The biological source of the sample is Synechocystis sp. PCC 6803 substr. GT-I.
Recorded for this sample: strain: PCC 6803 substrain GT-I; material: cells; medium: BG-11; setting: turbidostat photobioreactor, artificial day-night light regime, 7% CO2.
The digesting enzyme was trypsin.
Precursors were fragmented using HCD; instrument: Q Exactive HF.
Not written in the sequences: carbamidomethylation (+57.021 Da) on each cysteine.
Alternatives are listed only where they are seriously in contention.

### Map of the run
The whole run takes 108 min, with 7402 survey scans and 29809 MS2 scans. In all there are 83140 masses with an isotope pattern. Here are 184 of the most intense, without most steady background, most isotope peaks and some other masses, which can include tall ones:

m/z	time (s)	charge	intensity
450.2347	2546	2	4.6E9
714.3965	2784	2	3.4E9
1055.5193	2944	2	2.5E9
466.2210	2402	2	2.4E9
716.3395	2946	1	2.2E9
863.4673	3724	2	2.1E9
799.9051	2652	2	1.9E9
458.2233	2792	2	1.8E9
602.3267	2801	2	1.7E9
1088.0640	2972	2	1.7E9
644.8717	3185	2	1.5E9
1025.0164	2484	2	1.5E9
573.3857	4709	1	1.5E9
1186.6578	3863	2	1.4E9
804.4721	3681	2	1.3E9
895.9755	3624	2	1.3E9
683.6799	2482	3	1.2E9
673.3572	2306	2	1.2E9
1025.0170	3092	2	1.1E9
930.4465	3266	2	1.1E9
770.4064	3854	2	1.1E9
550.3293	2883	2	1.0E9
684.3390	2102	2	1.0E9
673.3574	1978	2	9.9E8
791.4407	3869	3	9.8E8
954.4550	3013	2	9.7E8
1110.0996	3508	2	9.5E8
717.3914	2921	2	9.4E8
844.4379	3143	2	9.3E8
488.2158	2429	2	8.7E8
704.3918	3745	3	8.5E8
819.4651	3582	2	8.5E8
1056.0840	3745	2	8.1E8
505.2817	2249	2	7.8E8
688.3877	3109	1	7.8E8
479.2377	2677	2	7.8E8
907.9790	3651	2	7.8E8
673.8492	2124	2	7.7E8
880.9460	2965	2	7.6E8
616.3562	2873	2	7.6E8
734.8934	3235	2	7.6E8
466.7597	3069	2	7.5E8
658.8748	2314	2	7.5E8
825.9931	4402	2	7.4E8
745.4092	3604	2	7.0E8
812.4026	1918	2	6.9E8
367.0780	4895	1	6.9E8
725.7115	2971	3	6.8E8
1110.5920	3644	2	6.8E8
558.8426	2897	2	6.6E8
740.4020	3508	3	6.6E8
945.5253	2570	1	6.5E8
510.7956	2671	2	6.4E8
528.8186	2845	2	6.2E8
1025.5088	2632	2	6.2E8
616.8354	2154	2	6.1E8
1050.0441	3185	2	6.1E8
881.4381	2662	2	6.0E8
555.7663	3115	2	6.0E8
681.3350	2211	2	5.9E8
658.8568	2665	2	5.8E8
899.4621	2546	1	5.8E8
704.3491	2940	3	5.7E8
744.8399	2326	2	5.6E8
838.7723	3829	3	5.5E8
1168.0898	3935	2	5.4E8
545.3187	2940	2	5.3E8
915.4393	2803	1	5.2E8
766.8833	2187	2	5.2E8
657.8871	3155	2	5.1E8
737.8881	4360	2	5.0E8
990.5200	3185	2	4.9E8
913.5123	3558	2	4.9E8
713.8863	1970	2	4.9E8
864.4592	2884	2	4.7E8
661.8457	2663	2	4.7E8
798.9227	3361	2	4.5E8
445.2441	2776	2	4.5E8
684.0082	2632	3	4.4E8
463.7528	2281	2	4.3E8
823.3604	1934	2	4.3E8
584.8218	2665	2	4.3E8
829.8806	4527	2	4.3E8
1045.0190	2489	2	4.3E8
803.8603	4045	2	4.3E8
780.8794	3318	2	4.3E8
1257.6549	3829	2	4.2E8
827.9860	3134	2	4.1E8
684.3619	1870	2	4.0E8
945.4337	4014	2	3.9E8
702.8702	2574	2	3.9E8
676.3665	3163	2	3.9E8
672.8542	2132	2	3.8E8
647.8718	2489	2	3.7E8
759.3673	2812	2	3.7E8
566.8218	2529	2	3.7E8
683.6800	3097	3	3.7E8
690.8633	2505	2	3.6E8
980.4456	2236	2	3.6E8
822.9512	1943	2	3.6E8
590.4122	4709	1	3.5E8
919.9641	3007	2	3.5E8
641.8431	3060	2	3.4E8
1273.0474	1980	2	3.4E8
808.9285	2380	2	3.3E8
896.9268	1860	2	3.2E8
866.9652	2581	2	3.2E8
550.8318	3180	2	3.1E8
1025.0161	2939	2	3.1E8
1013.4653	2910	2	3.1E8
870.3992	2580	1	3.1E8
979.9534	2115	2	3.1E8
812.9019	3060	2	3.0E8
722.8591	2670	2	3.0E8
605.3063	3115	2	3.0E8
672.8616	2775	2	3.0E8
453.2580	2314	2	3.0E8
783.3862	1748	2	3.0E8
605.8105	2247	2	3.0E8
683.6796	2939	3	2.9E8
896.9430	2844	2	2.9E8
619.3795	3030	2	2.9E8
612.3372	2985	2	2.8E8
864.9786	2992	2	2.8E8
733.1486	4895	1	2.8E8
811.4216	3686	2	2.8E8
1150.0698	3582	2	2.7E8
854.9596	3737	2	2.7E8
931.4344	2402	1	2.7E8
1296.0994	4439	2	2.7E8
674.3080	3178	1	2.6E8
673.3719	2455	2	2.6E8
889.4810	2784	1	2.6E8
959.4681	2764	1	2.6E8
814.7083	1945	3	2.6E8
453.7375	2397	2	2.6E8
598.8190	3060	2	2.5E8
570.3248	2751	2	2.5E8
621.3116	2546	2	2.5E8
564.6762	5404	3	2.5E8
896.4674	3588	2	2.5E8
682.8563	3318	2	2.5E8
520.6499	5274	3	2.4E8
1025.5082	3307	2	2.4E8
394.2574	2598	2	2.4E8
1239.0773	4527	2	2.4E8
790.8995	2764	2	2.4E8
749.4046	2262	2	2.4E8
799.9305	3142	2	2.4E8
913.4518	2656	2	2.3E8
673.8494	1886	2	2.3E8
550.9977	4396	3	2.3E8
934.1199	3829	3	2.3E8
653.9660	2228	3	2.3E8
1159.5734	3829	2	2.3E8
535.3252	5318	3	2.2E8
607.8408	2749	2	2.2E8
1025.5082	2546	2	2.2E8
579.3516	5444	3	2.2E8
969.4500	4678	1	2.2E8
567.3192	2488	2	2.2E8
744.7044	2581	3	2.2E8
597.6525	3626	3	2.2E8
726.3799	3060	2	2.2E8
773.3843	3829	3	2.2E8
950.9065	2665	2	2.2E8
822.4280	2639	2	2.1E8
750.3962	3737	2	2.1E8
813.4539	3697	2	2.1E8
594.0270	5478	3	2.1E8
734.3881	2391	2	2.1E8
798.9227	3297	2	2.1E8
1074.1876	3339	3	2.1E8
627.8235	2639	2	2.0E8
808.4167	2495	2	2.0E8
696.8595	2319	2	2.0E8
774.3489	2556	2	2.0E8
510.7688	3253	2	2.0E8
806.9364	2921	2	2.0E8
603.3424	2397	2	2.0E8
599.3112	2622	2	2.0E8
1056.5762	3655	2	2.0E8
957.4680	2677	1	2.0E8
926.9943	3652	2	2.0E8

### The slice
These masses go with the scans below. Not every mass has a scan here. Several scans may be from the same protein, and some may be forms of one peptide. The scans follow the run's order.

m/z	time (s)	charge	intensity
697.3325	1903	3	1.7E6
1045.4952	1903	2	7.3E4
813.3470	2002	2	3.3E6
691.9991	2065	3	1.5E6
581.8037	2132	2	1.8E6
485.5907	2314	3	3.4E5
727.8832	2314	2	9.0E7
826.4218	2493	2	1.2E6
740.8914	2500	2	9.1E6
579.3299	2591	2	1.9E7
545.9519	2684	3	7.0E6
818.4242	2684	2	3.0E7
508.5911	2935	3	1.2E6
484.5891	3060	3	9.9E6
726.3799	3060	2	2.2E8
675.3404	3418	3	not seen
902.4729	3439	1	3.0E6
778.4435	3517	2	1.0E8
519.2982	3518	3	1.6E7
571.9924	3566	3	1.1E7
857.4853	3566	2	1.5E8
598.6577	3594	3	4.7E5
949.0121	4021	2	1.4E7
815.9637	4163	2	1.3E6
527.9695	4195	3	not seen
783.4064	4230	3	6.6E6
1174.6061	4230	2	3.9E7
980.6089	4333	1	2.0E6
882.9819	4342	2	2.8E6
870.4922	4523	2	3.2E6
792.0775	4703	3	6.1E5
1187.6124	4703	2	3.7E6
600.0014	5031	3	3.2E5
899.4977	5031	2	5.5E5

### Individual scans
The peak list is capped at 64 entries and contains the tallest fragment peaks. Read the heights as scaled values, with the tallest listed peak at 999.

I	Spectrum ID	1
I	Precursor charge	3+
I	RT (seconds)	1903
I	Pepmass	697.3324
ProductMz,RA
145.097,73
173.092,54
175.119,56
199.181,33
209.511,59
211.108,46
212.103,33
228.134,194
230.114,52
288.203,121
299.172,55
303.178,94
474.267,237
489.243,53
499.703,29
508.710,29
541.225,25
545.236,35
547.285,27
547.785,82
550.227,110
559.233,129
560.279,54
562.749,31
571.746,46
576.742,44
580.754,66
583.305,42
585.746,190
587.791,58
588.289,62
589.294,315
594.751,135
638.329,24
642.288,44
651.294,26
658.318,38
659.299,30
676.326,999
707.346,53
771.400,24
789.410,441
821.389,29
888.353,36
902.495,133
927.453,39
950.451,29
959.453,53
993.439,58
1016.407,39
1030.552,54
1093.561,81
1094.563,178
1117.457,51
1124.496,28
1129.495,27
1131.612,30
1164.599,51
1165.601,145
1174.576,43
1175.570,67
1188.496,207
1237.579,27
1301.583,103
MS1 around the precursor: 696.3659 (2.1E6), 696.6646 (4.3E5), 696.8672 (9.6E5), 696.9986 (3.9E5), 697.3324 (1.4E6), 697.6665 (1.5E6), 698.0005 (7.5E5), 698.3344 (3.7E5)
Matched peaks: {"676.33": "y6", "789.41": "y7", "589.29": "y5", "474.27": "y4", "1188.50": "b13", "585.75": "b13-H2O(2+)", "594.75": "b13(2+)", "902.50": "y8", "559.23": "b12(2+)", "288.20": "y2", "550.23": "b12-H2O(2+)", "1301.58": "b14", "145.10": "a2", "175.12": "y1", "173.09": "b2", "1030.55": "y10", "959.45": "y19(2+)", "230.11": "b3", "1117.46": "b12", "642.29": "b14-H2O(2+)", "927.45": "y19-CH4SO(2+)", "658.32": "y6-H2O", "888.35": "b9", "212.10": "b3-H2O", "659.30": "y6-NH3", "950.45": "y19-H2O(2+)", "1124.50": "b13-CH4SO", "1237.58": "b14-CH4SO", "651.29": "b14(2+)", "771.40": "y7-H2O"}
Top candidate: ATGTM(ox)GEHSATGALLSN(deam)GEIR
Probability: 98%
Could also be: none close

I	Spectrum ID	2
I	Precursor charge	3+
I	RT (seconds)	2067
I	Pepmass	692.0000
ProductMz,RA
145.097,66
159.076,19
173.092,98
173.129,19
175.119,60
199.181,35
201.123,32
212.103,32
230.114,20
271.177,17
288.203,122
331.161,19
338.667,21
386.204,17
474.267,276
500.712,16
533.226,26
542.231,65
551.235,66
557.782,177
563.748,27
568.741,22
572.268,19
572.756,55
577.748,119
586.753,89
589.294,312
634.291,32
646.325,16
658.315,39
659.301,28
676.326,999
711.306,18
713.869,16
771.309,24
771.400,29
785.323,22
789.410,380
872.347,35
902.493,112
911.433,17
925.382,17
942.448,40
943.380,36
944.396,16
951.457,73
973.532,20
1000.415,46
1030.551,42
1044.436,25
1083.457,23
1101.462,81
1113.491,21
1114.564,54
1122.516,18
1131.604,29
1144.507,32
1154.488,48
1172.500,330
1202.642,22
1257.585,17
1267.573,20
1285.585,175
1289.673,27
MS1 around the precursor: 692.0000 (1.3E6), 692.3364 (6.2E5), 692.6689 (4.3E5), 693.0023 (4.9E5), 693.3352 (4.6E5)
Compared with scan 1, the neutral mass is about 16.00 Da lighter. The peaks in common include that scan's y1, y2, y4, y5, y6, y7, y8 and y10. Shifted by that mass, divided by the ion's charge: scan 1's b12 to 1101.46, b12(2+) to 551.24, b13 to 1172.50, b13(2+) to 586.75, b14 to 1285.59.
Matched peaks: {"676.33": "y6", "789.41": "y7", "1172.50": "b13", "589.29": "y5", "474.27": "y4", "1285.59": "b14", "288.20": "y2", "577.75": "b13-H2O(2+)", "902.49": "y8", "173.09": "b2", "586.75": "b13(2+)", "1101.46": "b12", "951.46": "y19(2+)", "145.10": "a2", "551.24": "b12(2+)", "542.23": "b12-H2O(2+)", "175.12": "y1", "1154.49": "b13-H2O", "1030.55": "y10", "942.45": "y19-H2O(2+)", "658.32": "y6-H2O", "201.12": "internal LS", "212.10": "b3-H2O", "1144.51": "a13", "634.29": "b14-H2O(2+)", "1131.60": "y11", "771.40": "y7-H2O", "659.30": "y6-NH3", "1289.67": "y13", "1044.44": "b11", "1083.46": "b12-H2O", "785.32": "b8", "1202.64": "y12", "338.67": "y6(2+)", "973.53": "y9", "230.11": "b3", "1267.57": "b14-H2O", "572.27": "y5-NH3", "159.08": "internal TG", "331.16": "b4", "173.13": "internal LS-CO", "271.18": "y2-NH3", "1257.59": "a14", "925.38": "b10-H2O", "386.20": "y7-H2O(2+)", "713.87": "y14(2+)"}
Top candidate: ATGTMGEHSATGALLSN(deam)GEIR
Probability: 99%
Could also be: none close

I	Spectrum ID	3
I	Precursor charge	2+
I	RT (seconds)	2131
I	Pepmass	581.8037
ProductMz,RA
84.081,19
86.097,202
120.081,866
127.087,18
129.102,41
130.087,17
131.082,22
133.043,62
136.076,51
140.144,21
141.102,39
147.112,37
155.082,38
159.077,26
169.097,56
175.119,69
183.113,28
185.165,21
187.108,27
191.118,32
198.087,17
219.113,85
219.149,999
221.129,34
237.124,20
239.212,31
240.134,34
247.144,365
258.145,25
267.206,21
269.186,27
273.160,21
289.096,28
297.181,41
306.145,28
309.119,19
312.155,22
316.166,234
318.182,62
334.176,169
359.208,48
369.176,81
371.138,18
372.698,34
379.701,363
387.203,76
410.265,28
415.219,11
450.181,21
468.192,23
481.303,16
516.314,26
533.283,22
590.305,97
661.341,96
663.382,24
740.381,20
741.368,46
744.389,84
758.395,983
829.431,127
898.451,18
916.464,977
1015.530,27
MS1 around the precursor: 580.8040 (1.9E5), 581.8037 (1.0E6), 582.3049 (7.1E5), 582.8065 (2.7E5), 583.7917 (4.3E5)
Matched peaks: {"219.15": "a2", "758.40": "y7", "916.46": "y9", "120.08": "Imm-F", "247.14": "b2", "379.70": "y7(2+)", "316.17": "b3-H2O", "334.18": "b3", "829.43": "y8", "590.31": "y5", "661.34": "y6", "387.20": "b4-H2O", "175.12": "y1", "169.10": "internal AP", "741.37": "y7-NH3", "141.10": "internal AP-CO", "240.13": "internal APA", "1015.53": "y10", "187.11": "internal VS", "159.08": "internal SA", "258.15": "internal VSA", "131.08": "internal SA-CO", "533.28": "y4", "740.38": "y7-H2O", "898.45": "y9-H2O", "415.22": "y8(2+)"}
Top candidate: FVSAPAGATWR
Probability: 99%
Could also be: none close

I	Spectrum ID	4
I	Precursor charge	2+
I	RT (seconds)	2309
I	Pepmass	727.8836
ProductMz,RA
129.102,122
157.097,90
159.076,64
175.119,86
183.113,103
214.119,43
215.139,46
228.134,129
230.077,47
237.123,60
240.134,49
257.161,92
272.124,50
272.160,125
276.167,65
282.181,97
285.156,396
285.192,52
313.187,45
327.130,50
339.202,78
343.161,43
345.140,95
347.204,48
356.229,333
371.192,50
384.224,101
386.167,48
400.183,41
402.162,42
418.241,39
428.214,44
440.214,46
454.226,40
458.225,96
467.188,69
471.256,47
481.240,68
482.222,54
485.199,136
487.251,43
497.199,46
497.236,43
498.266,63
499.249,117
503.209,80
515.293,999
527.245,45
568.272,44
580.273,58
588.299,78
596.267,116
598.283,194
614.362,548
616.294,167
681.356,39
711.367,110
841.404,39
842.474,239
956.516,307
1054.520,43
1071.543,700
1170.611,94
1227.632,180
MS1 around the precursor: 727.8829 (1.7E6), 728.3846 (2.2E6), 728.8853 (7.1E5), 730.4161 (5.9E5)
Matched peaks: {"515.29": "y5", "1071.54": "y10", "614.36": "y6", "285.16": "b4", "356.23": "a5", "956.52": "y9", "842.47": "y8", "1227.63": "y12", "228.13": "b3", "129.10": "internal GV-CO", "499.25": "b6", "596.27": "b7-NH3", "384.22": "b5", "1170.61": "y11", "257.16": "a4", "157.10": "internal GV", "175.12": "y1", "339.20": "internal VPAA", "481.24": "b6-H2O", "276.17": "y2", "498.27": "y5-NH3", "272.12": "internal GVD", "371.19": "internal VGVD", "240.13": "internal PAA", "347.20": "y3", "386.17": "internal GVDN", "471.26": "a6", "230.08": "internal DN", "313.19": "internal GVGV", "343.16": "internal DNI", "1054.52": "y10-NH3", "214.12": "internal GVG", "418.24": "y4", "841.40": "b9"}
Top candidate: AGVGVDNIDVPAATR
Probability: 99%
Could also be: none close

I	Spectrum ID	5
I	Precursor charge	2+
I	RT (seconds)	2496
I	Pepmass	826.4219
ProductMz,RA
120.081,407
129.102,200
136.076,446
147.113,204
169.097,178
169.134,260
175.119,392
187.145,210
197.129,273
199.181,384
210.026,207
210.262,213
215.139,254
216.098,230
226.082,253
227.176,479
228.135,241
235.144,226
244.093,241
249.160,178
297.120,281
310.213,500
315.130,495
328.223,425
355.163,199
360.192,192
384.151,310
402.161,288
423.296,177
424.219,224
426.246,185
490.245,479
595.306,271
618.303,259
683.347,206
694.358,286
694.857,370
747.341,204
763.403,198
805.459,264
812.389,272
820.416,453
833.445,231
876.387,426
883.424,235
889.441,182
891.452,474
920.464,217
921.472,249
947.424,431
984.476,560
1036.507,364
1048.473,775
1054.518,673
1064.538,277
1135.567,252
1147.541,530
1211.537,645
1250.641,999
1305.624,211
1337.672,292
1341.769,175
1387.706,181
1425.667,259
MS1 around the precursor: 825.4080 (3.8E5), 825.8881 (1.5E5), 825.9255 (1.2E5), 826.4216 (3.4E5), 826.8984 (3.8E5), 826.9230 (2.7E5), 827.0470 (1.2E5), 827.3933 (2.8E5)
Matched peaks: {"1048.47": "y9", "1211.54": "y10", "984.48": "y9-CH4SO", "1147.54": "y10-CH4SO", "310.21": "b3-H2O", "227.18": "b2", "490.25": "y4", "136.08": "Imm-Y", "947.42": "y8", "876.39": "y7", "328.22": "b3", "175.12": "y1", "199.18": "a2", "812.39": "y7-CH4SO", "1425.67": "y12", "618.30": "y5", "883.42": "y8-CH4SO", "683.35": "y6-CH4SO", "747.34": "y6", "355.16": "internal EQP", "426.25": "y4-CH4SO", "423.30": "b4-H2O"}
Top candidate: ILTLYTAEEQPAM(ox)R
Probability: 99%
Could also be: none close

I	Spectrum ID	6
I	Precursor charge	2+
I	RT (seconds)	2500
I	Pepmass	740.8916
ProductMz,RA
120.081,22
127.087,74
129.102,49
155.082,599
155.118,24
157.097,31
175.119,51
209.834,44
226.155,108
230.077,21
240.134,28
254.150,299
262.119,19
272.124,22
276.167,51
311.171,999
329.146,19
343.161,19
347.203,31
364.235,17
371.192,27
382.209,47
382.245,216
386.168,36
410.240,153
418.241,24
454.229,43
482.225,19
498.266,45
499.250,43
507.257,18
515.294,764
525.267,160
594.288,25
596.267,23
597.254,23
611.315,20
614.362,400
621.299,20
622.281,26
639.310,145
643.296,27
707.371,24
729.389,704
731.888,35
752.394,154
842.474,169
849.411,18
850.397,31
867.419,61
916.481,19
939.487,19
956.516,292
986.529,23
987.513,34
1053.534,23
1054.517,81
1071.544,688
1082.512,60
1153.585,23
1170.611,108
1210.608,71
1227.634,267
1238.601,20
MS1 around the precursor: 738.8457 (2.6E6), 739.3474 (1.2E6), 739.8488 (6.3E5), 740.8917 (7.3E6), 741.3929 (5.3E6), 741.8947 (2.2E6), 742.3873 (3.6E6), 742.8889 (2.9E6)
Relative to scan 4, the neutral mass is about 26.02 Da heavier. Recurring here: scan 4's y4, y5, y6, y8, y9, y10, y11 and y12. Shifted by that mass: scan 4's b3 to 254.15, b4 to 311.17, b5 to 410.24, b6 to 525.27, b9 to 867.42.
Matched peaks: {"311.17": "b4", "515.29": "y5", "729.39": "y7", "1071.54": "y10", "155.08": "b2", "614.36": "y6", "254.15": "b3", "956.52": "y9", "1227.63": "y12", "382.25": "a5", "842.47": "y8", "525.27": "b6", "752.39": "b8", "410.24": "b5", "639.31": "b7", "1170.61": "y11", "226.16": "a3", "1054.52": "y10-NH3", "127.09": "a2", "1210.61": "y12-NH3", "867.42": "b9", "276.17": "y2", "175.12": "y1", "129.10": "internal GV-CO", "498.27": "y5-NH3", "386.17": "internal GVDN", "731.89": "prec-H2O(2+)", "850.40": "b9-NH3", "347.20": "y3", "157.10": "internal GV", "240.13": "internal PAA", "371.19": "internal VGVD", "622.28": "b7-NH3", "418.24": "y4", "1053.53": "y10-H2O", "1153.59": "y11-NH3", "272.12": "internal GVD", "230.08": "internal DN", "611.32": "a7", "621.30": "b7-H2O", "939.49": "y9-NH3", "343.16": "internal DNI", "329.15": "internal VDN", "507.26": "b6-H2O", "849.41": "b9-H2O"}
Top candidate: (+26)-AGVGVDNIDVPAATR
Probability: 90%
Could also be: none close

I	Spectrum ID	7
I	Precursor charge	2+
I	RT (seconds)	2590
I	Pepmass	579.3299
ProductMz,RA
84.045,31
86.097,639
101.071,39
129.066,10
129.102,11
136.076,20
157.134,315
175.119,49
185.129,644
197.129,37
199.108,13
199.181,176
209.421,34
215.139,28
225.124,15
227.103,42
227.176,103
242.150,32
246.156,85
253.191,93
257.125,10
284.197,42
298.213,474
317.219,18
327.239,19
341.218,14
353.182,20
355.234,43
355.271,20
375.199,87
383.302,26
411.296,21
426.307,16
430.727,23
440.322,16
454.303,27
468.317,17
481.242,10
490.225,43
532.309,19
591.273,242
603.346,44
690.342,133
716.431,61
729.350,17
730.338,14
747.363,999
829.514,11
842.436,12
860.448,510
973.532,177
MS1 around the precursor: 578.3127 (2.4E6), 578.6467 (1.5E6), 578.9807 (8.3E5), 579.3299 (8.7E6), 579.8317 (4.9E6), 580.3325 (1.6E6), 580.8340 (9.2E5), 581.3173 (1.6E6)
Matched peaks: {"747.36": "y7", "185.13": "b2", "86.10": "Imm-L/I", "860.45": "y8", "298.21": "b3", "157.13": "a2", "591.27": "y5", "973.53": "y9", "199.18": "internal LL-CO", "690.34": "y6", "227.18": "internal LL", "375.20": "y3", "246.16": "y2", "175.12": "y1", "490.23": "y4", "284.20": "internal LLG", "84.05": "Imm-E-H2O", "383.30": "a4", "430.73": "y8(2+)", "411.30": "b4", "468.32": "b5", "729.35": "y7-H2O", "440.32": "a5", "730.34": "y7-NH3", "842.44": "y8-H2O"}
Top candidate: ALLLGVTDEAR
Probability: 99%
Could also be: none close
Probably co-isolated: EIQQYNQILASQGLK (3+), giving y3 317.22, y5 532.31, y6 603.35, y7 716.43, y8 829.51

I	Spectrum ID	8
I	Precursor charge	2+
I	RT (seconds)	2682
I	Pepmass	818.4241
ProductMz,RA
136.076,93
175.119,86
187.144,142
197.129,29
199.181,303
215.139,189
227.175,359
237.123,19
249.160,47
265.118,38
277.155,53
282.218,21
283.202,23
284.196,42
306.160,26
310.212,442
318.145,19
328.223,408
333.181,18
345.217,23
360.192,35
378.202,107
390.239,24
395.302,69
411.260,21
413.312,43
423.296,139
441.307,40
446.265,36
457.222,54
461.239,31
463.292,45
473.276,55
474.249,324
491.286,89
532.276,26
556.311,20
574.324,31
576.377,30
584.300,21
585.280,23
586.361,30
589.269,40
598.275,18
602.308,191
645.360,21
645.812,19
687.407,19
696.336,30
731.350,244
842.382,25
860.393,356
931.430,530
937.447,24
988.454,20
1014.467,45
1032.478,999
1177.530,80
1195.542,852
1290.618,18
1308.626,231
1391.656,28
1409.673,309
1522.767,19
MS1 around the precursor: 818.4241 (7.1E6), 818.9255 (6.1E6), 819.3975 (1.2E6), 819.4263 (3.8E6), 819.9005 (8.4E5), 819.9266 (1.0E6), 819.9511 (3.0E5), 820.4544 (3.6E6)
Relative to scan 5, this peptide measures about 16.00 Da lighter. Recurring here: scan 5's b2, b3 and y1. Moved by the same mass: scan 5's y4 to 474.25, y5 to 602.31, y6 to 731.35, y7 to 860.39, y8 to 931.43.
Matched peaks: {"1032.48": "y9", "1195.54": "y10", "931.43": "y8", "310.21": "b3-H2O", "328.22": "b3", "227.18": "b2", "860.39": "y7", "474.25": "y4", "1409.67": "y12", "199.18": "a2", "731.35": "y6", "1308.63": "y11", "602.31": "y5", "215.14": "internal LT", "187.14": "internal LT-CO", "423.30": "b4-H2O", "378.20": "internal TLY", "136.08": "Imm-Y", "491.29": "internal LTLY", "175.12": "y1", "1177.53": "y10-H2O", "457.22": "y4-NH3", "277.16": "internal LY", "249.16": "internal LY-CO", "1014.47": "y9-H2O", "413.31": "a4", "441.31": "b4", "589.27": "y10-H2O(2+)", "265.12": "internal YT", "360.19": "internal TLY-H2O", "586.36": "b5-H2O", "696.34": "y12-H2O(2+)", "197.13": "internal LT-H2O", "1391.66": "y12-H2O", "306.16": "y2", "842.38": "y7-H2O", "585.28": "y5-NH3", "237.12": "internal YT-CO", "687.41": "b6-H2O", "645.81": "y11-H2O(2+)", "1522.77": "y13", "1290.62": "y11-H2O", "598.28": "y10(2+)"}
Top candidate: ILTLYTAEEQPAMR
Probability: 99%
Could also be: none close

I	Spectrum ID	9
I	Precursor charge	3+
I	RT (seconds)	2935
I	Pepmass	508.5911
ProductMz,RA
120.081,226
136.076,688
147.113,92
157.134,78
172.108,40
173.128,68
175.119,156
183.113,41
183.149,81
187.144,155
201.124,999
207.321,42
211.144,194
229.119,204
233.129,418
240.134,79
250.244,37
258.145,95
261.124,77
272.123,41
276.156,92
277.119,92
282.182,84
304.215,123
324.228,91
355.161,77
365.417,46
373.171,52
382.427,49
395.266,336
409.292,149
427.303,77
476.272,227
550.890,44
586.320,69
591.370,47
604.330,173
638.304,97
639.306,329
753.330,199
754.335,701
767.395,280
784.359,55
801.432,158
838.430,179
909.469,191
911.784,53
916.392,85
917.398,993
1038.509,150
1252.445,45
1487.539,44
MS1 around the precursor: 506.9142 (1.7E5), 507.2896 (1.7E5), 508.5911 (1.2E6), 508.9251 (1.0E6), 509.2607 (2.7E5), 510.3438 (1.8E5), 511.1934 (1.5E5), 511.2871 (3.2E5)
Matched peaks: {"201.12": "a2", "136.08": "Imm-Y", "767.40": "y6", "476.27": "y4", "229.12": "b2", "909.47": "y8", "838.43": "y7", "604.33": "y5", "1038.51": "y9", "258.15": "a3", "147.11": "y1", "276.16": "y2", "355.16": "b4-H2O", "586.32": "y5-H2O", "373.17": "b4", "272.12": "internal EAA"}
Top candidate: DLGSIEAAYQTVEK
Probability: 99%
Could also be: none close

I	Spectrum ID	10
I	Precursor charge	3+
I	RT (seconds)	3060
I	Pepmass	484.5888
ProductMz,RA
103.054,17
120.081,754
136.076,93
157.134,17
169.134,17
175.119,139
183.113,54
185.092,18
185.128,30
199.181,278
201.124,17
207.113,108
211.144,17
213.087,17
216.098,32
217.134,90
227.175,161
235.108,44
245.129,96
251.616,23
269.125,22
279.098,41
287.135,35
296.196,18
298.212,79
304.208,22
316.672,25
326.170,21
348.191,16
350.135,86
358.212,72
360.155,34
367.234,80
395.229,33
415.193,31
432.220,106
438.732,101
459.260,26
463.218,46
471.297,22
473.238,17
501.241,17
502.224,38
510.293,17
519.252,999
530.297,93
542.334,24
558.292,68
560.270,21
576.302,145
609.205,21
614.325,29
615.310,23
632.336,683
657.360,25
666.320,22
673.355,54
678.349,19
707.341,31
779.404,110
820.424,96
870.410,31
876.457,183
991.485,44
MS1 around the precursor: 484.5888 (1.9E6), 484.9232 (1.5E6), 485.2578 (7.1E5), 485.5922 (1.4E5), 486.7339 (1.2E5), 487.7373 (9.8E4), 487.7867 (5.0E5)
Matched peaks: {"519.25": "y4", "120.08": "Imm-F", "632.34": "y5", "199.18": "a2", "876.46": "y7", "227.18": "b2", "576.30": "b5", "175.12": "y1", "779.40": "y6", "207.11": "internal AY-CO", "432.22": "y3", "438.73": "y7(2+)", "820.42": "b7", "245.13": "internal PF", "136.08": "Imm-Y", "217.13": "internal PF-CO", "350.14": "internal AYD", "298.21": "b3", "358.21": "internal PFI", "558.29": "b5-H2O", "183.11": "internal IS-H2O", "673.36": "b6", "463.22": "internal LAYD", "991.49": "y8", "235.11": "internal AY", "279.10": "internal YD", "502.22": "y4-NH3", "287.14": "y2-NH3", "360.16": "internal DPF", "216.10": "internal SQ", "415.19": "y3-NH3", "185.13": "internal LA", "614.33": "y5-H2O", "316.67": "y5(2+)", "615.31": "y5-NH3", "251.62": "y4-NH3(2+)", "185.09": "internal DP-CO", "501.24": "y4-H2O", "473.24": "internal DPFI", "201.12": "internal IS", "213.09": "internal DP", "157.13": "internal LA-CO", "348.19": "internal LAY"}
Top candidate: LLAYDPFISQER
Probability: 99%
Could also be: none close

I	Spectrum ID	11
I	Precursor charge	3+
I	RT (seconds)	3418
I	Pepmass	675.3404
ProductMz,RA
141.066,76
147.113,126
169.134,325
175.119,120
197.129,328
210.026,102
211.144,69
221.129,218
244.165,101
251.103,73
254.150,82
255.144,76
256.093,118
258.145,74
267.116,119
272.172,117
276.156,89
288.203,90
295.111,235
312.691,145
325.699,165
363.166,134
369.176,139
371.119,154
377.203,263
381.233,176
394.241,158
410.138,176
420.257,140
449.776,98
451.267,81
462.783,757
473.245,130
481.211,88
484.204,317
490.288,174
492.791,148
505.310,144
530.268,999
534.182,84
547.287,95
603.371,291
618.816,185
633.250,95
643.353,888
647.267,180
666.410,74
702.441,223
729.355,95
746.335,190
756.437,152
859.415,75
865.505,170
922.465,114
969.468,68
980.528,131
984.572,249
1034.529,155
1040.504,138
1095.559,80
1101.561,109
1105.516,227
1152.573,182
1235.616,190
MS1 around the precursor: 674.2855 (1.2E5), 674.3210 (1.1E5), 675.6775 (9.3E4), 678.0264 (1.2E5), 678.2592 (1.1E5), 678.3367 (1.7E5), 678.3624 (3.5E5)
Matched peaks: {"530.27": "y5", "643.35": "y6", "1105.52": "b10", "1034.53": "y9", "756.44": "y7", "363.17": "b3", "473.25": "y4", "175.12": "y1", "272.17": "y2", "922.47": "y17-NH3(2+)", "547.29": "b5", "255.14": "y2-NH3", "258.15": "internal LGS"}
Top candidate: YAQLAQDTVDYILGSNPR
Probability: 99%
Could also be: none close

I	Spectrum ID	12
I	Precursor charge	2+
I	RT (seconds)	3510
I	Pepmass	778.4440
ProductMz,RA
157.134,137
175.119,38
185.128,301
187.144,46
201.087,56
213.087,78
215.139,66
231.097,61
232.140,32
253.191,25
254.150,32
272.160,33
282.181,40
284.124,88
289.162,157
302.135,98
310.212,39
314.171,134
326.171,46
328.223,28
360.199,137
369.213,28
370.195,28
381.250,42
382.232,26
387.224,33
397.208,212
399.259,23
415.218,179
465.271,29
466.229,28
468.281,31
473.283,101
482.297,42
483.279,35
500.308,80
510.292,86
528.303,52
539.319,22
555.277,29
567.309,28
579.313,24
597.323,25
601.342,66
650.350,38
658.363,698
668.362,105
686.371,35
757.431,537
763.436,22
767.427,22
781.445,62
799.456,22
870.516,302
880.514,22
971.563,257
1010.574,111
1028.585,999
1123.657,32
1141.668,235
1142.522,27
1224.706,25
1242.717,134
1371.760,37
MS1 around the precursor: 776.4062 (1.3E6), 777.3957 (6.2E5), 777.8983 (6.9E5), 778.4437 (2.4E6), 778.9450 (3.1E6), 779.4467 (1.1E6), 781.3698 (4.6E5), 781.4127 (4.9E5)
Matched peaks: {"1028.59": "y11", "658.36": "y7", "757.43": "y8", "870.52": "y9", "185.13": "b2", "971.56": "y10", "1141.67": "y12", "397.21": "b4-H2O", "415.22": "b4", "289.16": "y3", "157.13": "a2", "360.20": "y4", "314.17": "b3", "1242.72": "y13", "1010.57": "y11-H2O", "668.36": "b7-H2O", "473.28": "y5", "302.14": "internal AET", "284.12": "internal AET-H2O", "510.29": "b5-H2O", "500.31": "a5", "213.09": "internal ET-H2O", "215.14": "internal TL", "601.34": "y6", "781.45": "b8-H2O", "231.10": "internal ET", "201.09": "internal AE", "528.30": "b5", "187.14": "internal TL-CO", "175.12": "y1", "1371.76": "y14", "686.37": "b7", "387.22": "a4", "272.16": "internal TLG", "1123.66": "y12-H2O", "232.14": "y2", "254.15": "internal TLG-H2O", "567.31": "b6-H2O", "1224.71": "y13-H2O", "880.51": "b9-H2O", "799.46": "b8"}
Top candidate: LAETLGTLVGQLAGGR
Probability: 99%
Could also be: none close

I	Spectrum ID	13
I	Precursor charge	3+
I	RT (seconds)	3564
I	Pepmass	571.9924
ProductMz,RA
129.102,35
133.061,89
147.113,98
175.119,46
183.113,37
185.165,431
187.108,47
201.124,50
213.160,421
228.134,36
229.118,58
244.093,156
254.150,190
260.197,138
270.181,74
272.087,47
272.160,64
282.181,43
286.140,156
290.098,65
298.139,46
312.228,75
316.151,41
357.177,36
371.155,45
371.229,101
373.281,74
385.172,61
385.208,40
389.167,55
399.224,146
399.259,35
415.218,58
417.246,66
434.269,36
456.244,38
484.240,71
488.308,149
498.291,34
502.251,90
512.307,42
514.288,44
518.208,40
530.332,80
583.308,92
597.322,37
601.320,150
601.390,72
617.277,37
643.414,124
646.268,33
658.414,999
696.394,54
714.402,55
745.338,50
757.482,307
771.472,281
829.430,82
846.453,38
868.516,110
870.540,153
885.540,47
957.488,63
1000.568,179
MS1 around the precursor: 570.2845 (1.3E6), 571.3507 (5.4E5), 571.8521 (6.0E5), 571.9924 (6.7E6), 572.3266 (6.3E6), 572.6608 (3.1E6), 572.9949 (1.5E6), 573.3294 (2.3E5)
Matched peaks: {"658.41": "y6", "185.17": "a2", "213.16": "b2", "757.48": "y7", "1000.57": "y9", "244.09": "internal DQ", "286.14": "internal GID", "601.32": "b6", "488.31": "y4", "399.22": "internal GIDI", "260.20": "y2", "868.52": "y8-NH3", "147.11": "y1", "583.31": "b6-H2O", "829.43": "b8", "312.23": "b3", "373.28": "y3", "270.18": "internal VGI", "601.39": "y5", "290.10": "internal SDS", "957.49": "b9", "229.12": "internal ID", "415.22": "internal LVSD", "714.40": "b7", "389.17": "internal VSDS", "696.39": "b7-H2O", "201.12": "internal SI", "272.09": "internal SDS-H2O", "187.11": "internal VS", "885.54": "y8", "298.14": "internal DSI-H2O", "514.29": "b5", "316.15": "internal DSI", "385.21": "internal VGID", "456.24": "internal IDQV", "183.11": "internal SI-H2O", "228.13": "internal QV", "434.27": "y8-H2O(2+)", "357.18": "internal IDQ", "399.26": "b4", "129.10": "y1-H2O"}
Top candidate: VLVSDSIDQVGIDILK
Probability: 99%
Could also be: none close
Probably co-isolated: GTLVQLLLER (2+), giving y1 175.12, b3 272.16, b4 371.23, y3 417.25, y4 530.33, y5 643.41, y6 771.47, y7 870.54

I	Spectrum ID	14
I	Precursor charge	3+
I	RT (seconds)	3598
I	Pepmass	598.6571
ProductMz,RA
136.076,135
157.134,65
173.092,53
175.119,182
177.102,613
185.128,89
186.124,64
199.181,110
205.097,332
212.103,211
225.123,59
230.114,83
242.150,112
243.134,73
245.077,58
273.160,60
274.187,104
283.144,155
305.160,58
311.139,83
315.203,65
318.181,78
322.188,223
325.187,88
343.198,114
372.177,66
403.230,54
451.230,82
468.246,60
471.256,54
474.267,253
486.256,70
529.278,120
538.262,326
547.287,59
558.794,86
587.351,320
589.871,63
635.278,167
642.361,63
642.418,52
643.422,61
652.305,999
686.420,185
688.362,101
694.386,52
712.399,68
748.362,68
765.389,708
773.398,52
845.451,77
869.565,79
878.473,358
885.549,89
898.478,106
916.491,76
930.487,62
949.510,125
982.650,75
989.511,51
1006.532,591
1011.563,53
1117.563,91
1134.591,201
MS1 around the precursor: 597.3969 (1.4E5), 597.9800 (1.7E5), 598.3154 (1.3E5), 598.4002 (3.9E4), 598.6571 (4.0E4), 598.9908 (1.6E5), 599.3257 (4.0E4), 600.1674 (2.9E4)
Matched peaks: {"652.31": "y5", "765.39": "y6", "177.10": "a2", "1006.53": "y9", "878.47": "y7", "205.10": "b2", "538.26": "y4", "322.19": "y2", "212.10": "internal GTA-H2O", "1134.59": "y10", "175.12": "y1", "635.28": "y5-NH3", "949.51": "y8", "529.28": "b6-H2O", "343.20": "internal IGTA", "242.15": "internal LQ", "898.48": "b10-H2O", "1117.56": "y10-NH3", "185.13": "internal AL", "558.79": "y10-H2O(2+)", "230.11": "internal GTA", "451.23": "y3", "318.18": "b3", "845.45": "b9", "916.49": "b10", "748.36": "y6-NH3", "157.13": "internal AL-CO", "642.36": "b7-H2O", "547.29": "b6", "305.16": "y2-NH3", "173.09": "internal TA", "1011.56": "b11-H2O", "989.51": "y9-NH3"}
Top candidate: GFIGTALQGALINSEFR
Probability: 99%
Could also be: none close
Probably co-isolated: LPFFGGATANEVLAEVR (3+), giving y2 274.19, y3 403.23, y4 474.27, y5 587.35, y6 686.42

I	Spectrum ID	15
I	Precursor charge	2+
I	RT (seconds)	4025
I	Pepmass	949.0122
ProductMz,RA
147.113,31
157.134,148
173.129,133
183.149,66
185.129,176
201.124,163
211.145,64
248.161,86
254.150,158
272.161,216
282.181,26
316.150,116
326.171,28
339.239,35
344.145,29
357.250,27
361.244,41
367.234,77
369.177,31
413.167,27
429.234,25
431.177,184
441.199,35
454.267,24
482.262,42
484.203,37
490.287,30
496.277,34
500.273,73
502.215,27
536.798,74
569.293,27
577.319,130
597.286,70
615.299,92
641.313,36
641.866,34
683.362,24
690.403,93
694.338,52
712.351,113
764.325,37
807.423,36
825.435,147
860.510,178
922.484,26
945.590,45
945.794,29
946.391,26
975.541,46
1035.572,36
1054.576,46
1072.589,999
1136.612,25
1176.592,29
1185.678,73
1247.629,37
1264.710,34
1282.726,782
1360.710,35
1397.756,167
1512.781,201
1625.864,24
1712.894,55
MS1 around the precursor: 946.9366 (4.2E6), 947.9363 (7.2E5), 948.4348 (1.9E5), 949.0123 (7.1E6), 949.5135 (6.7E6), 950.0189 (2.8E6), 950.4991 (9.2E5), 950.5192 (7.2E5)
Matched peaks: {"1072.59": "y10", "1282.73": "y12", "272.16": "b3", "1512.78": "y14", "431.18": "internal SLDD", "860.51": "y8", "185.13": "b2", "1397.76": "y13", "201.12": "internal LS", "254.15": "b3-H2O", "157.13": "a2", "825.44": "b8", "173.13": "internal LS-CO", "577.32": "y5", "316.15": "internal SLD", "712.35": "b7", "690.40": "y6", "615.30": "b6", "248.16": "y2", "367.23": "b4-H2O", "536.80": "y10(2+)", "1185.68": "y11", "500.27": "b5", "597.29": "b6-H2O", "183.15": "internal PL-CO", "211.15": "internal PL", "1712.89": "y16", "694.34": "b7-H2O", "1054.58": "y10-H2O", "975.54": "y9", "482.26": "b5-H2O", "361.24": "y3", "807.42": "b8-H2O", "441.20": "internal LDDP", "641.87": "y12(2+)", "496.28": "internal PDGLL", "1264.71": "y12-H2O", "147.11": "y1", "490.29": "y4", "344.15": "internal LDD", "326.17": "internal DPL", "922.48": "b9", "429.23": "internal LSLD", "1625.86": "y15"}
Top candidate: ALSLDDPLPDGLLSEITK
Probability: 99%
Could also be: none close

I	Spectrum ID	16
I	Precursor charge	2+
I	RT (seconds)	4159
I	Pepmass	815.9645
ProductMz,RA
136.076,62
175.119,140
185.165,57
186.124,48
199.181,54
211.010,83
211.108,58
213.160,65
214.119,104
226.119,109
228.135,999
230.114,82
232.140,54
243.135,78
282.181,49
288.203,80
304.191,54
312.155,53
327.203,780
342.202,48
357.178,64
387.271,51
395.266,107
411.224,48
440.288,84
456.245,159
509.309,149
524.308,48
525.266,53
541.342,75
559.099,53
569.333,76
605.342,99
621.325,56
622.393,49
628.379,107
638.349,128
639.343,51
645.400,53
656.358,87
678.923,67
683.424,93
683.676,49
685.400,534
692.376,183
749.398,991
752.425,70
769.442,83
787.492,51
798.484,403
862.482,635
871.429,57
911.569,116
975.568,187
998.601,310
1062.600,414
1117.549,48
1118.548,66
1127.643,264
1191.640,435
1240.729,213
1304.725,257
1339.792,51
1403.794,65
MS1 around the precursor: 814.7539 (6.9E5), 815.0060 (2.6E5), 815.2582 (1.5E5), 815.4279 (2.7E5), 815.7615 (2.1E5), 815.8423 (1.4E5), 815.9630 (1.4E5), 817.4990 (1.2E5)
Matched peaks: {"228.14": "b2", "749.40": "y7", "327.20": "b3", "862.48": "y8", "685.40": "y7-CH4SO", "1191.64": "y11", "1062.60": "y10", "798.48": "y8-CH4SO", "998.60": "y10-CH4SO", "1127.64": "y11-CH4SO", "1304.73": "y12", "1240.73": "y12-CH4SO", "975.57": "y9", "692.38": "y6", "456.25": "internal NVLE", "175.12": "y1", "638.35": "b6-H2O", "911.57": "y9-CH4SO", "628.38": "y6-CH4SO", "214.12": "internal NV", "605.34": "y5", "656.36": "b6", "440.29": "b4", "769.44": "b7", "288.20": "y2", "243.14": "internal LE", "569.33": "b5", "541.34": "y5-CH4SO", "752.43": "b7-NH3", "213.16": "internal VL", "1403.79": "y13", "211.11": "b2-NH3", "185.17": "internal VL-CO", "387.27": "y3", "1339.79": "y13-CH4SO", "342.20": "internal VLE", "186.12": "internal NV-CO"}
Top candidate: INVLESLLGSAM(ox)VLR
Probability: 99%
Could also be: none close

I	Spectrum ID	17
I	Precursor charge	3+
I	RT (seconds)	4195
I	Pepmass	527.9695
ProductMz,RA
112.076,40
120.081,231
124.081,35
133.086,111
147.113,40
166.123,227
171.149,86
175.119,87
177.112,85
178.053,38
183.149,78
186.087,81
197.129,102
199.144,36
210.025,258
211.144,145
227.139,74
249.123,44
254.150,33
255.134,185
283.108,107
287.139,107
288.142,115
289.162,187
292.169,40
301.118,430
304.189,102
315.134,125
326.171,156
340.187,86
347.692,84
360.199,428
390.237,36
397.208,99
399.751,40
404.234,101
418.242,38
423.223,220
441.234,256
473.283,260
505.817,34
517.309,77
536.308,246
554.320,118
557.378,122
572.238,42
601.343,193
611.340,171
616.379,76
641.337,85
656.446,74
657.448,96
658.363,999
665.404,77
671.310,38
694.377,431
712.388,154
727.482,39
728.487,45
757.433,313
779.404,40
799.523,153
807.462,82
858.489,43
Relative to scan 12, the neutral mass is about 26.01 Da heavier. The peaks in common include that scan's y1, y3, y4, y5, y6, y7 and y8. Shifted by that mass: scan 12's b2 to 211.14, b3 to 340.19, b4 to 441.23, b5 to 554.32, b7 to 712.39.
Matched peaks: {"658.36": "y7", "694.38": "b7-H2O", "360.20": "y4", "757.43": "y8", "473.28": "y5", "441.23": "b4", "536.31": "b5-H2O", "423.22": "b4-H2O", "601.34": "y6", "289.16": "y3", "611.34": "b6", "712.39": "b7", "211.14": "b2", "554.32": "b5", "175.12": "y1", "340.19": "b3", "641.34": "y7-NH3", "807.46": "b8-H2O", "186.09": "internal GQ", "183.15": "a2"}
Top candidate: (+26)-LAETLGTLVGQLAGGR
Probability: 90%
Could also be: none close

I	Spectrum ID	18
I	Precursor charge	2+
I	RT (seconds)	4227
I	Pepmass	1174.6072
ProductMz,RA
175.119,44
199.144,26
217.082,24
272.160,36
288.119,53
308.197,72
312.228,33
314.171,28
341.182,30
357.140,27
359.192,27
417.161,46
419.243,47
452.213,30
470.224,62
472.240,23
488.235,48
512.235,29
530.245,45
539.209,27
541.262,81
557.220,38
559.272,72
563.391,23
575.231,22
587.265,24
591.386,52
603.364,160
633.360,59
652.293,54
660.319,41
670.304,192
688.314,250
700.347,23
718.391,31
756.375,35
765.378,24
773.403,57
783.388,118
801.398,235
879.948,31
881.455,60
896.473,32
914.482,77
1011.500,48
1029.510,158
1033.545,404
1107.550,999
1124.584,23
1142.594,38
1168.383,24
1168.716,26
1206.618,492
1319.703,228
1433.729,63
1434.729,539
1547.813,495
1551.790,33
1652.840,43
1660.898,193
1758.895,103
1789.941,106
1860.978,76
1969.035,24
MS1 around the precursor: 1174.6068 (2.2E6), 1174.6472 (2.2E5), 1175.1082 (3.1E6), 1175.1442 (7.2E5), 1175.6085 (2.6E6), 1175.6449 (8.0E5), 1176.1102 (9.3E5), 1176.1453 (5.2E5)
Matched peaks: {"1107.55": "y9", "1434.73": "y12", "1547.81": "y13", "1206.62": "y10", "688.31": "b7", "801.40": "b8", "1319.70": "y11", "1660.90": "y14", "670.30": "b7-H2O", "603.36": "y5", "1029.51": "b10", "783.39": "b8-H2O", "1789.94": "y15", "541.26": "b6-H2O", "914.48": "b9", "1860.98": "y16", "559.27": "b6", "470.22": "b5-H2O", "881.46": "y7", "773.40": "a8", "288.12": "internal SEA", "488.24": "b5", "1011.50": "b10-H2O", "419.24": "y3", "417.16": "internal SEAE", "175.12": "y1", "660.32": "a7", "1142.59": "b11", "272.16": "b3", "896.47": "b9-H2O", "718.39": "y6", "341.18": "b4-H2O", "314.17": "internal AEI", "359.19": "b4", "217.08": "internal SE", "1124.58": "b11-H2O"}
Top candidate: TGLSEAEIIDIVPEYDAIMLR
Probability: 99%
Could also be: none close

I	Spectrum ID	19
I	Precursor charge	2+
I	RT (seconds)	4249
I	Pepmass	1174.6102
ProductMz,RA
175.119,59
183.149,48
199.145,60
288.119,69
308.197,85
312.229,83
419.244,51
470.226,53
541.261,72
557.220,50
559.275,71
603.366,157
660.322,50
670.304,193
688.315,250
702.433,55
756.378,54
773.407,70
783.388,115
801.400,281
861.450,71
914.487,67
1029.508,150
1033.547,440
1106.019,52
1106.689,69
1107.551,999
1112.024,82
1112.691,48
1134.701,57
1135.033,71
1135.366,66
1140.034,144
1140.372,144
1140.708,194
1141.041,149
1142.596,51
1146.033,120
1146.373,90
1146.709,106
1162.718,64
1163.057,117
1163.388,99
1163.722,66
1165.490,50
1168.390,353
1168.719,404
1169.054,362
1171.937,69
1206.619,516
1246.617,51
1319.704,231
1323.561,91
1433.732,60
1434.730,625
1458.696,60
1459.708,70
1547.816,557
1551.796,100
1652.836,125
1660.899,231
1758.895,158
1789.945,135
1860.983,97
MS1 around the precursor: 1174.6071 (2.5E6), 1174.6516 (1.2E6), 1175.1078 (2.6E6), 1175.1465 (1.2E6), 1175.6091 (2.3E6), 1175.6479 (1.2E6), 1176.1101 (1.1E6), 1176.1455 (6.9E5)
Same precursor as scan 18 and at about the same time. Recurring here: that scan's y9, y10, y11, y12, y13, y14, y15 and y16.
Matched peaks: {"1107.55": "y9", "1434.73": "y12", "1547.82": "y13", "1206.62": "y10", "801.40": "b8", "688.32": "b7", "1319.70": "y11", "1660.90": "y14", "670.30": "b7-H2O", "603.37": "y5", "1029.51": "b10", "1789.95": "y15", "783.39": "b8-H2O", "1860.98": "y16", "541.26": "b6-H2O", "559.28": "b6", "773.41": "a8", "288.12": "internal SEA", "914.49": "b9", "175.12": "y1", "470.23": "b5-H2O", "419.24": "y3", "1142.60": "b11", "660.32": "a7"}
Top candidate: TGLSEAEIIDIVPEYDAIMLR
Probability: 99%
Could also be: none close

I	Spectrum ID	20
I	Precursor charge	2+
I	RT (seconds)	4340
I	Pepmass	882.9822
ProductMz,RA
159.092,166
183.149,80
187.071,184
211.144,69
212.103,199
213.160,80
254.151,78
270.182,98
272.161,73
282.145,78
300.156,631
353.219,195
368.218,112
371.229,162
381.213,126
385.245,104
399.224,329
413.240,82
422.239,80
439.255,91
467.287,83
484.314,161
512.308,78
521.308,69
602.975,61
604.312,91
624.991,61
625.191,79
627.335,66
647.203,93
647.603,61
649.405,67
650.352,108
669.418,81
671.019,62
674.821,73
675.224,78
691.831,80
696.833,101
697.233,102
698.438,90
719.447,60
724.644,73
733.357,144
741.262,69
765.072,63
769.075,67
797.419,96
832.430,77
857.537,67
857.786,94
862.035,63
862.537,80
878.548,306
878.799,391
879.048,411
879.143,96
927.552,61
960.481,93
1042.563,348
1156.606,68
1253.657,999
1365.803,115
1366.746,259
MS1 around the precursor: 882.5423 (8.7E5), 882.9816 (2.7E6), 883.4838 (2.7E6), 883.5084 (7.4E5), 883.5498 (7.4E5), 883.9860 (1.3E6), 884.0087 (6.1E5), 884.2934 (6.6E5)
Matched peaks: {"1253.66": "y10", "300.16": "b3", "1042.56": "y8", "399.22": "b4", "1366.75": "y11", "212.10": "internal PN", "187.07": "b2", "371.23": "a4", "484.31": "a5", "733.36": "y5", "381.21": "b4-H2O", "650.35": "internal PNPLVE", "270.18": "internal GLV", "439.26": "internal PLVE", "604.31": "y4", "183.15": "internal LP-CO", "213.16": "internal LV", "422.24": "internal LPNP", "282.15": "b3-H2O", "512.31": "b5", "832.43": "y6", "272.16": "a3", "211.14": "internal LP", "521.31": "internal PNPLV", "1156.61": "y9", "627.34": "y10(2+)"}
Top candidate: EGLVLPNPLVEFYFK
Probability: 99%
Could also be: none close

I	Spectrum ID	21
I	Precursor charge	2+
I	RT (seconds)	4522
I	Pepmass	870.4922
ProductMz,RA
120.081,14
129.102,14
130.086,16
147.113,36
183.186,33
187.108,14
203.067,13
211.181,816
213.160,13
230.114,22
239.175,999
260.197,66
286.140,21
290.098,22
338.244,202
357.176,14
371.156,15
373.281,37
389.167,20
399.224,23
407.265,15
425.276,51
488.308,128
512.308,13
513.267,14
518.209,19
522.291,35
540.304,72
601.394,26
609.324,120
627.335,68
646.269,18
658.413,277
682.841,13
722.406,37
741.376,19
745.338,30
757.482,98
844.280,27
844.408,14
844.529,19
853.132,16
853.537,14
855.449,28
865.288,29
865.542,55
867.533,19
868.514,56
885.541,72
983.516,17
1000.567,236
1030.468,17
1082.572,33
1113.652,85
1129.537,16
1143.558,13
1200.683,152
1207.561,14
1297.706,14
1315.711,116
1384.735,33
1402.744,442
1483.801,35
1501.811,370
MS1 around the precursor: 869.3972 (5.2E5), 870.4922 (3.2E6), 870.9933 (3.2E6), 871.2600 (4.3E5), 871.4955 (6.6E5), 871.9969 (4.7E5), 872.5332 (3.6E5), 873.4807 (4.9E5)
Compared with scan 13, the neutral mass is about 26.01 Da heavier. The peaks in common include that scan's y2, y3, y4, y5, y6, y7, y8 and y9. Moved by the same mass: scan 13's b2 to 239.18, b3 to 338.24, b4 to 425.28, b5 to 540.30, b6 to 627.34.
Matched peaks: {"239.18": "b2", "211.18": "a2", "1402.74": "y13", "1501.81": "y14", "658.41": "y6", "1000.57": "y9", "338.24": "b3", "1200.68": "y11", "488.31": "y4", "609.32": "b6-H2O", "1315.71": "y12", "757.48": "y7", "1113.65": "y10", "540.30": "b5", "885.54": "y8", "627.34": "b6", "260.20": "y2", "868.51": "y8-NH3", "425.28": "b4", "722.41": "b7-H2O", "373.28": "y3", "147.11": "y1", "522.29": "b5-H2O", "1483.80": "y14-H2O", "1082.57": "b10", "1384.74": "y13-H2O", "855.45": "b8", "601.39": "y5", "399.22": "internal GIDI", "290.10": "internal SDS", "286.14": "internal GID", "389.17": "internal VSDS", "867.53": "y8-H2O", "130.09": "y1-NH3", "407.27": "b4-H2O", "357.18": "internal IDQ", "129.10": "y1-H2O", "1297.71": "y12-H2O", "187.11": "internal VS", "512.31": "a5", "203.07": "internal SD", "213.16": "internal LV"}
Top candidate: (+26)-VLVSDSIDQVGIDILK
Probability: 65%
Could also be: none close

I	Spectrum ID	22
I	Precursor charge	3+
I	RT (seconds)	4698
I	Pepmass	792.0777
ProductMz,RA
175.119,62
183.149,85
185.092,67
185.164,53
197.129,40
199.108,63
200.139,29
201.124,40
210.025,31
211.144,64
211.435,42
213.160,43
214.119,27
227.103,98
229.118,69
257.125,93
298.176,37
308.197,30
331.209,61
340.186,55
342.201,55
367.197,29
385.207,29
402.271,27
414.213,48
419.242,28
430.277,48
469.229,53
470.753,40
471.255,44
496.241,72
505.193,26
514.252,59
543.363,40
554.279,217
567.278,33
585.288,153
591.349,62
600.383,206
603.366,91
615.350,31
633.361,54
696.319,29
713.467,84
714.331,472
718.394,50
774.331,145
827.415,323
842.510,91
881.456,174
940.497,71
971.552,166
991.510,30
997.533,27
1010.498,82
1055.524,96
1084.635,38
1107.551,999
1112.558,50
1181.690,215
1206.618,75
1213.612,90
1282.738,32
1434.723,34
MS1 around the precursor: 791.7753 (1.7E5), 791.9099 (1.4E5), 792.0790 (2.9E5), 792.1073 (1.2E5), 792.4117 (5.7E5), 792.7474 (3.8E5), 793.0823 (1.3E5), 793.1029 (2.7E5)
Relative to scan 19, this peptide measures about 26.01 Da heavier. Shared peaks include that scan's y1, y3, y5, y9, y10 and y12. Moved by the same mass: that scan's b6 to 585.29, b7 to 714.33, b8 to 827.42, b9 to 940.50, b10 to 1055.52.
Matched peaks: {"1107.55": "y9", "714.33": "b7", "827.42": "b8", "554.28": "y9(2+)", "881.46": "y7", "585.29": "b6", "227.10": "internal PE", "1055.52": "b10", "603.37": "y5", "1010.50": "y8", "1206.62": "y10", "496.24": "b5-H2O", "940.50": "b9", "229.12": "internal ID", "185.09": "b2", "199.11": "internal PE-CO", "175.12": "y1", "514.25": "b5", "342.20": "internal IID", "185.16": "internal IV-CO", "718.39": "y6", "213.16": "internal IV", "197.13": "internal VP", "201.12": "internal LS", "298.18": "b3", "1434.72": "y12", "567.28": "b6-H2O", "367.20": "b4-H2O", "696.32": "b7-H2O", "385.21": "b4", "419.24": "y3", "505.19": "internal PEYD"}
Top candidate: (+26)-TGLSEAEIIDIVPEYDAIMLR
Probability: 85%
Could also be: none close

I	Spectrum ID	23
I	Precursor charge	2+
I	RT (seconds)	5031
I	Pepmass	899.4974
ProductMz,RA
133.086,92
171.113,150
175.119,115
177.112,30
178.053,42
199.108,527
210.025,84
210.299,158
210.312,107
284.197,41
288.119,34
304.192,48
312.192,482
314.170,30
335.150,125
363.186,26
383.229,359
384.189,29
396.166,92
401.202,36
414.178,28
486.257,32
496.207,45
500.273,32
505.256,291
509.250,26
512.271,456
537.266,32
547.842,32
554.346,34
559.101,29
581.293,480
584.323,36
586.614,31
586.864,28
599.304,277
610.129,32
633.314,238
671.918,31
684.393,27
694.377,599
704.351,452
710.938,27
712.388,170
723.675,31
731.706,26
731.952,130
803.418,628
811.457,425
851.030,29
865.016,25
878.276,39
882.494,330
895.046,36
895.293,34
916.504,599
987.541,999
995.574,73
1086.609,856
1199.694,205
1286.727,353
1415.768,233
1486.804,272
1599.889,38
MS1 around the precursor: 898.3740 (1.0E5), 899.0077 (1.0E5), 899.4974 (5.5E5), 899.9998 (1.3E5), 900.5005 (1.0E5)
Matched peaks: {"987.54": "y9", "1086.61": "y10", "803.42": "y7", "916.50": "y8", "694.38": "b7-H2O", "199.11": "b2", "312.19": "b3", "581.29": "b6-H2O", "512.27": "b5", "704.35": "y6", "811.46": "b8", "383.23": "b4", "1286.73": "y12", "882.49": "b9", "505.26": "y4", "599.30": "b6", "1486.80": "y14", "633.31": "y5", "1415.77": "y13", "1199.69": "y11", "712.39": "b7", "171.11": "a2", "335.15": "y2", "175.12": "y1", "995.57": "b10", "284.20": "a3", "1599.89": "y15", "401.20": "internal IAES", "288.12": "internal AES", "314.17": "internal IAE", "684.39": "a7"}
Top candidate: (+26)-TAIAESLVAIVAQGLCR
Probability: 90%
Could also be: none close

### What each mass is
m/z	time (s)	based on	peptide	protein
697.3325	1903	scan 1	ATGTM(ox)GEHSATGALLSN(deam)GEIR	serA
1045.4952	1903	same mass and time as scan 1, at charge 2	ATGTM(ox)GEHSATGALLSN(deam)GEIR	serA
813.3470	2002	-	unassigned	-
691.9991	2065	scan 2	ATGTMGEHSATGALLSN(deam)GEIR	serA
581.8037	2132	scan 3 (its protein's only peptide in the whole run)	FVSAPAGATWR	Slr0878 protein (P73559) (rests on one peptide)
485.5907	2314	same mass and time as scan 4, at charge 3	AGVGVDNIDVPAATR	serA
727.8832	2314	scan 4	AGVGVDNIDVPAATR	serA
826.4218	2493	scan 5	ILTLYTAEEQPAM(ox)R	pilT
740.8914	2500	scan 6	(+26)-AGVGVDNIDVPAATR	serA
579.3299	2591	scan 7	ALLLGVTDEAR	purC
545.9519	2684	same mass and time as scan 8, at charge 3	ILTLYTAEEQPAMR	pilT
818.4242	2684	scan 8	ILTLYTAEEQPAMR	pilT
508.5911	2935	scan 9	DLGSIEAAYQTVEK	purC
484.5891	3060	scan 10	LLAYDPFISQER	serA
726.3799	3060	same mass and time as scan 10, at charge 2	LLAYDPFISQER	serA
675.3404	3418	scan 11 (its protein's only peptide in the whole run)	YAQLAQDTVDYILGSNPR	Endoglucanase (Q55365) (rests on one peptide)
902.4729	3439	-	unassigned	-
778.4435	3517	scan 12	LAETLGTLVGQLAGGR	serA
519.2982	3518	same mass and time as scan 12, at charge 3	LAETLGTLVGQLAGGR	serA
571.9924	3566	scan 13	VLVSDSIDQVGIDILK	serA
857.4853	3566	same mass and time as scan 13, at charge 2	VLVSDSIDQVGIDILK	serA
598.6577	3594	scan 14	GFIGTALQGALINSEFR	Slr1617 protein (P72895)
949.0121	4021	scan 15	ALSLDDPLPDGLLSEITK	serA
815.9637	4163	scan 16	INVLESLLGSAM(ox)VLR	pilT
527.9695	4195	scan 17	(+26)-LAETLGTLVGQLAGGR	serA
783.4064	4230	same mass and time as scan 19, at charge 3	TGLSEAEIIDIVPEYDAIMLR	serA
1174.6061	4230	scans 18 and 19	TGLSEAEIIDIVPEYDAIMLR	serA
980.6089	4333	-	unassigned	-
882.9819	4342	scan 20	EGLVLPNPLVEFYFK	purC
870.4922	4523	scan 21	(+26)-VLVSDSIDQVGIDILK (uncertain)	serA, if the peptide is right
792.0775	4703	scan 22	(+26)-TGLSEAEIIDIVPEYDAIMLR	serA
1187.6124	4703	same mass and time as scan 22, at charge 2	(+26)-TGLSEAEIIDIVPEYDAIMLR	serA
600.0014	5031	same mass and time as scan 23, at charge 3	(+26)-TAIAESLVAIVAQGLCR	pilT
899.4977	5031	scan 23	(+26)-TAIAESLVAIVAQGLCR	pilT

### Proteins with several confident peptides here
- Scans 1, 2, 4, 6, 10, 12, 13, 15, 17, 18, 19 and 22: 7 peptides of D-3-phosphoglycerate dehydrogenase (serA, P73821). These scans cover residues 32-47, 56-76, 98-112, 193-204, 357-372, 445-465 and 525-542 of its 554 residues. Scan 21 may belong here too.
- Scans 5, 8, 16 and 23: 3 peptides of Twitching mobility protein (pilT, P74349). These scans cover residues 159-173 and 316-346 of its 428 residues.
- Scans 7, 9 and 20: 3 peptides of Phosphoribosylaminoimidazole-succinocarboxamide synthase (purC, P73471). These scans cover residues 122-136, 150-160 and 235-248 of its 264 residues.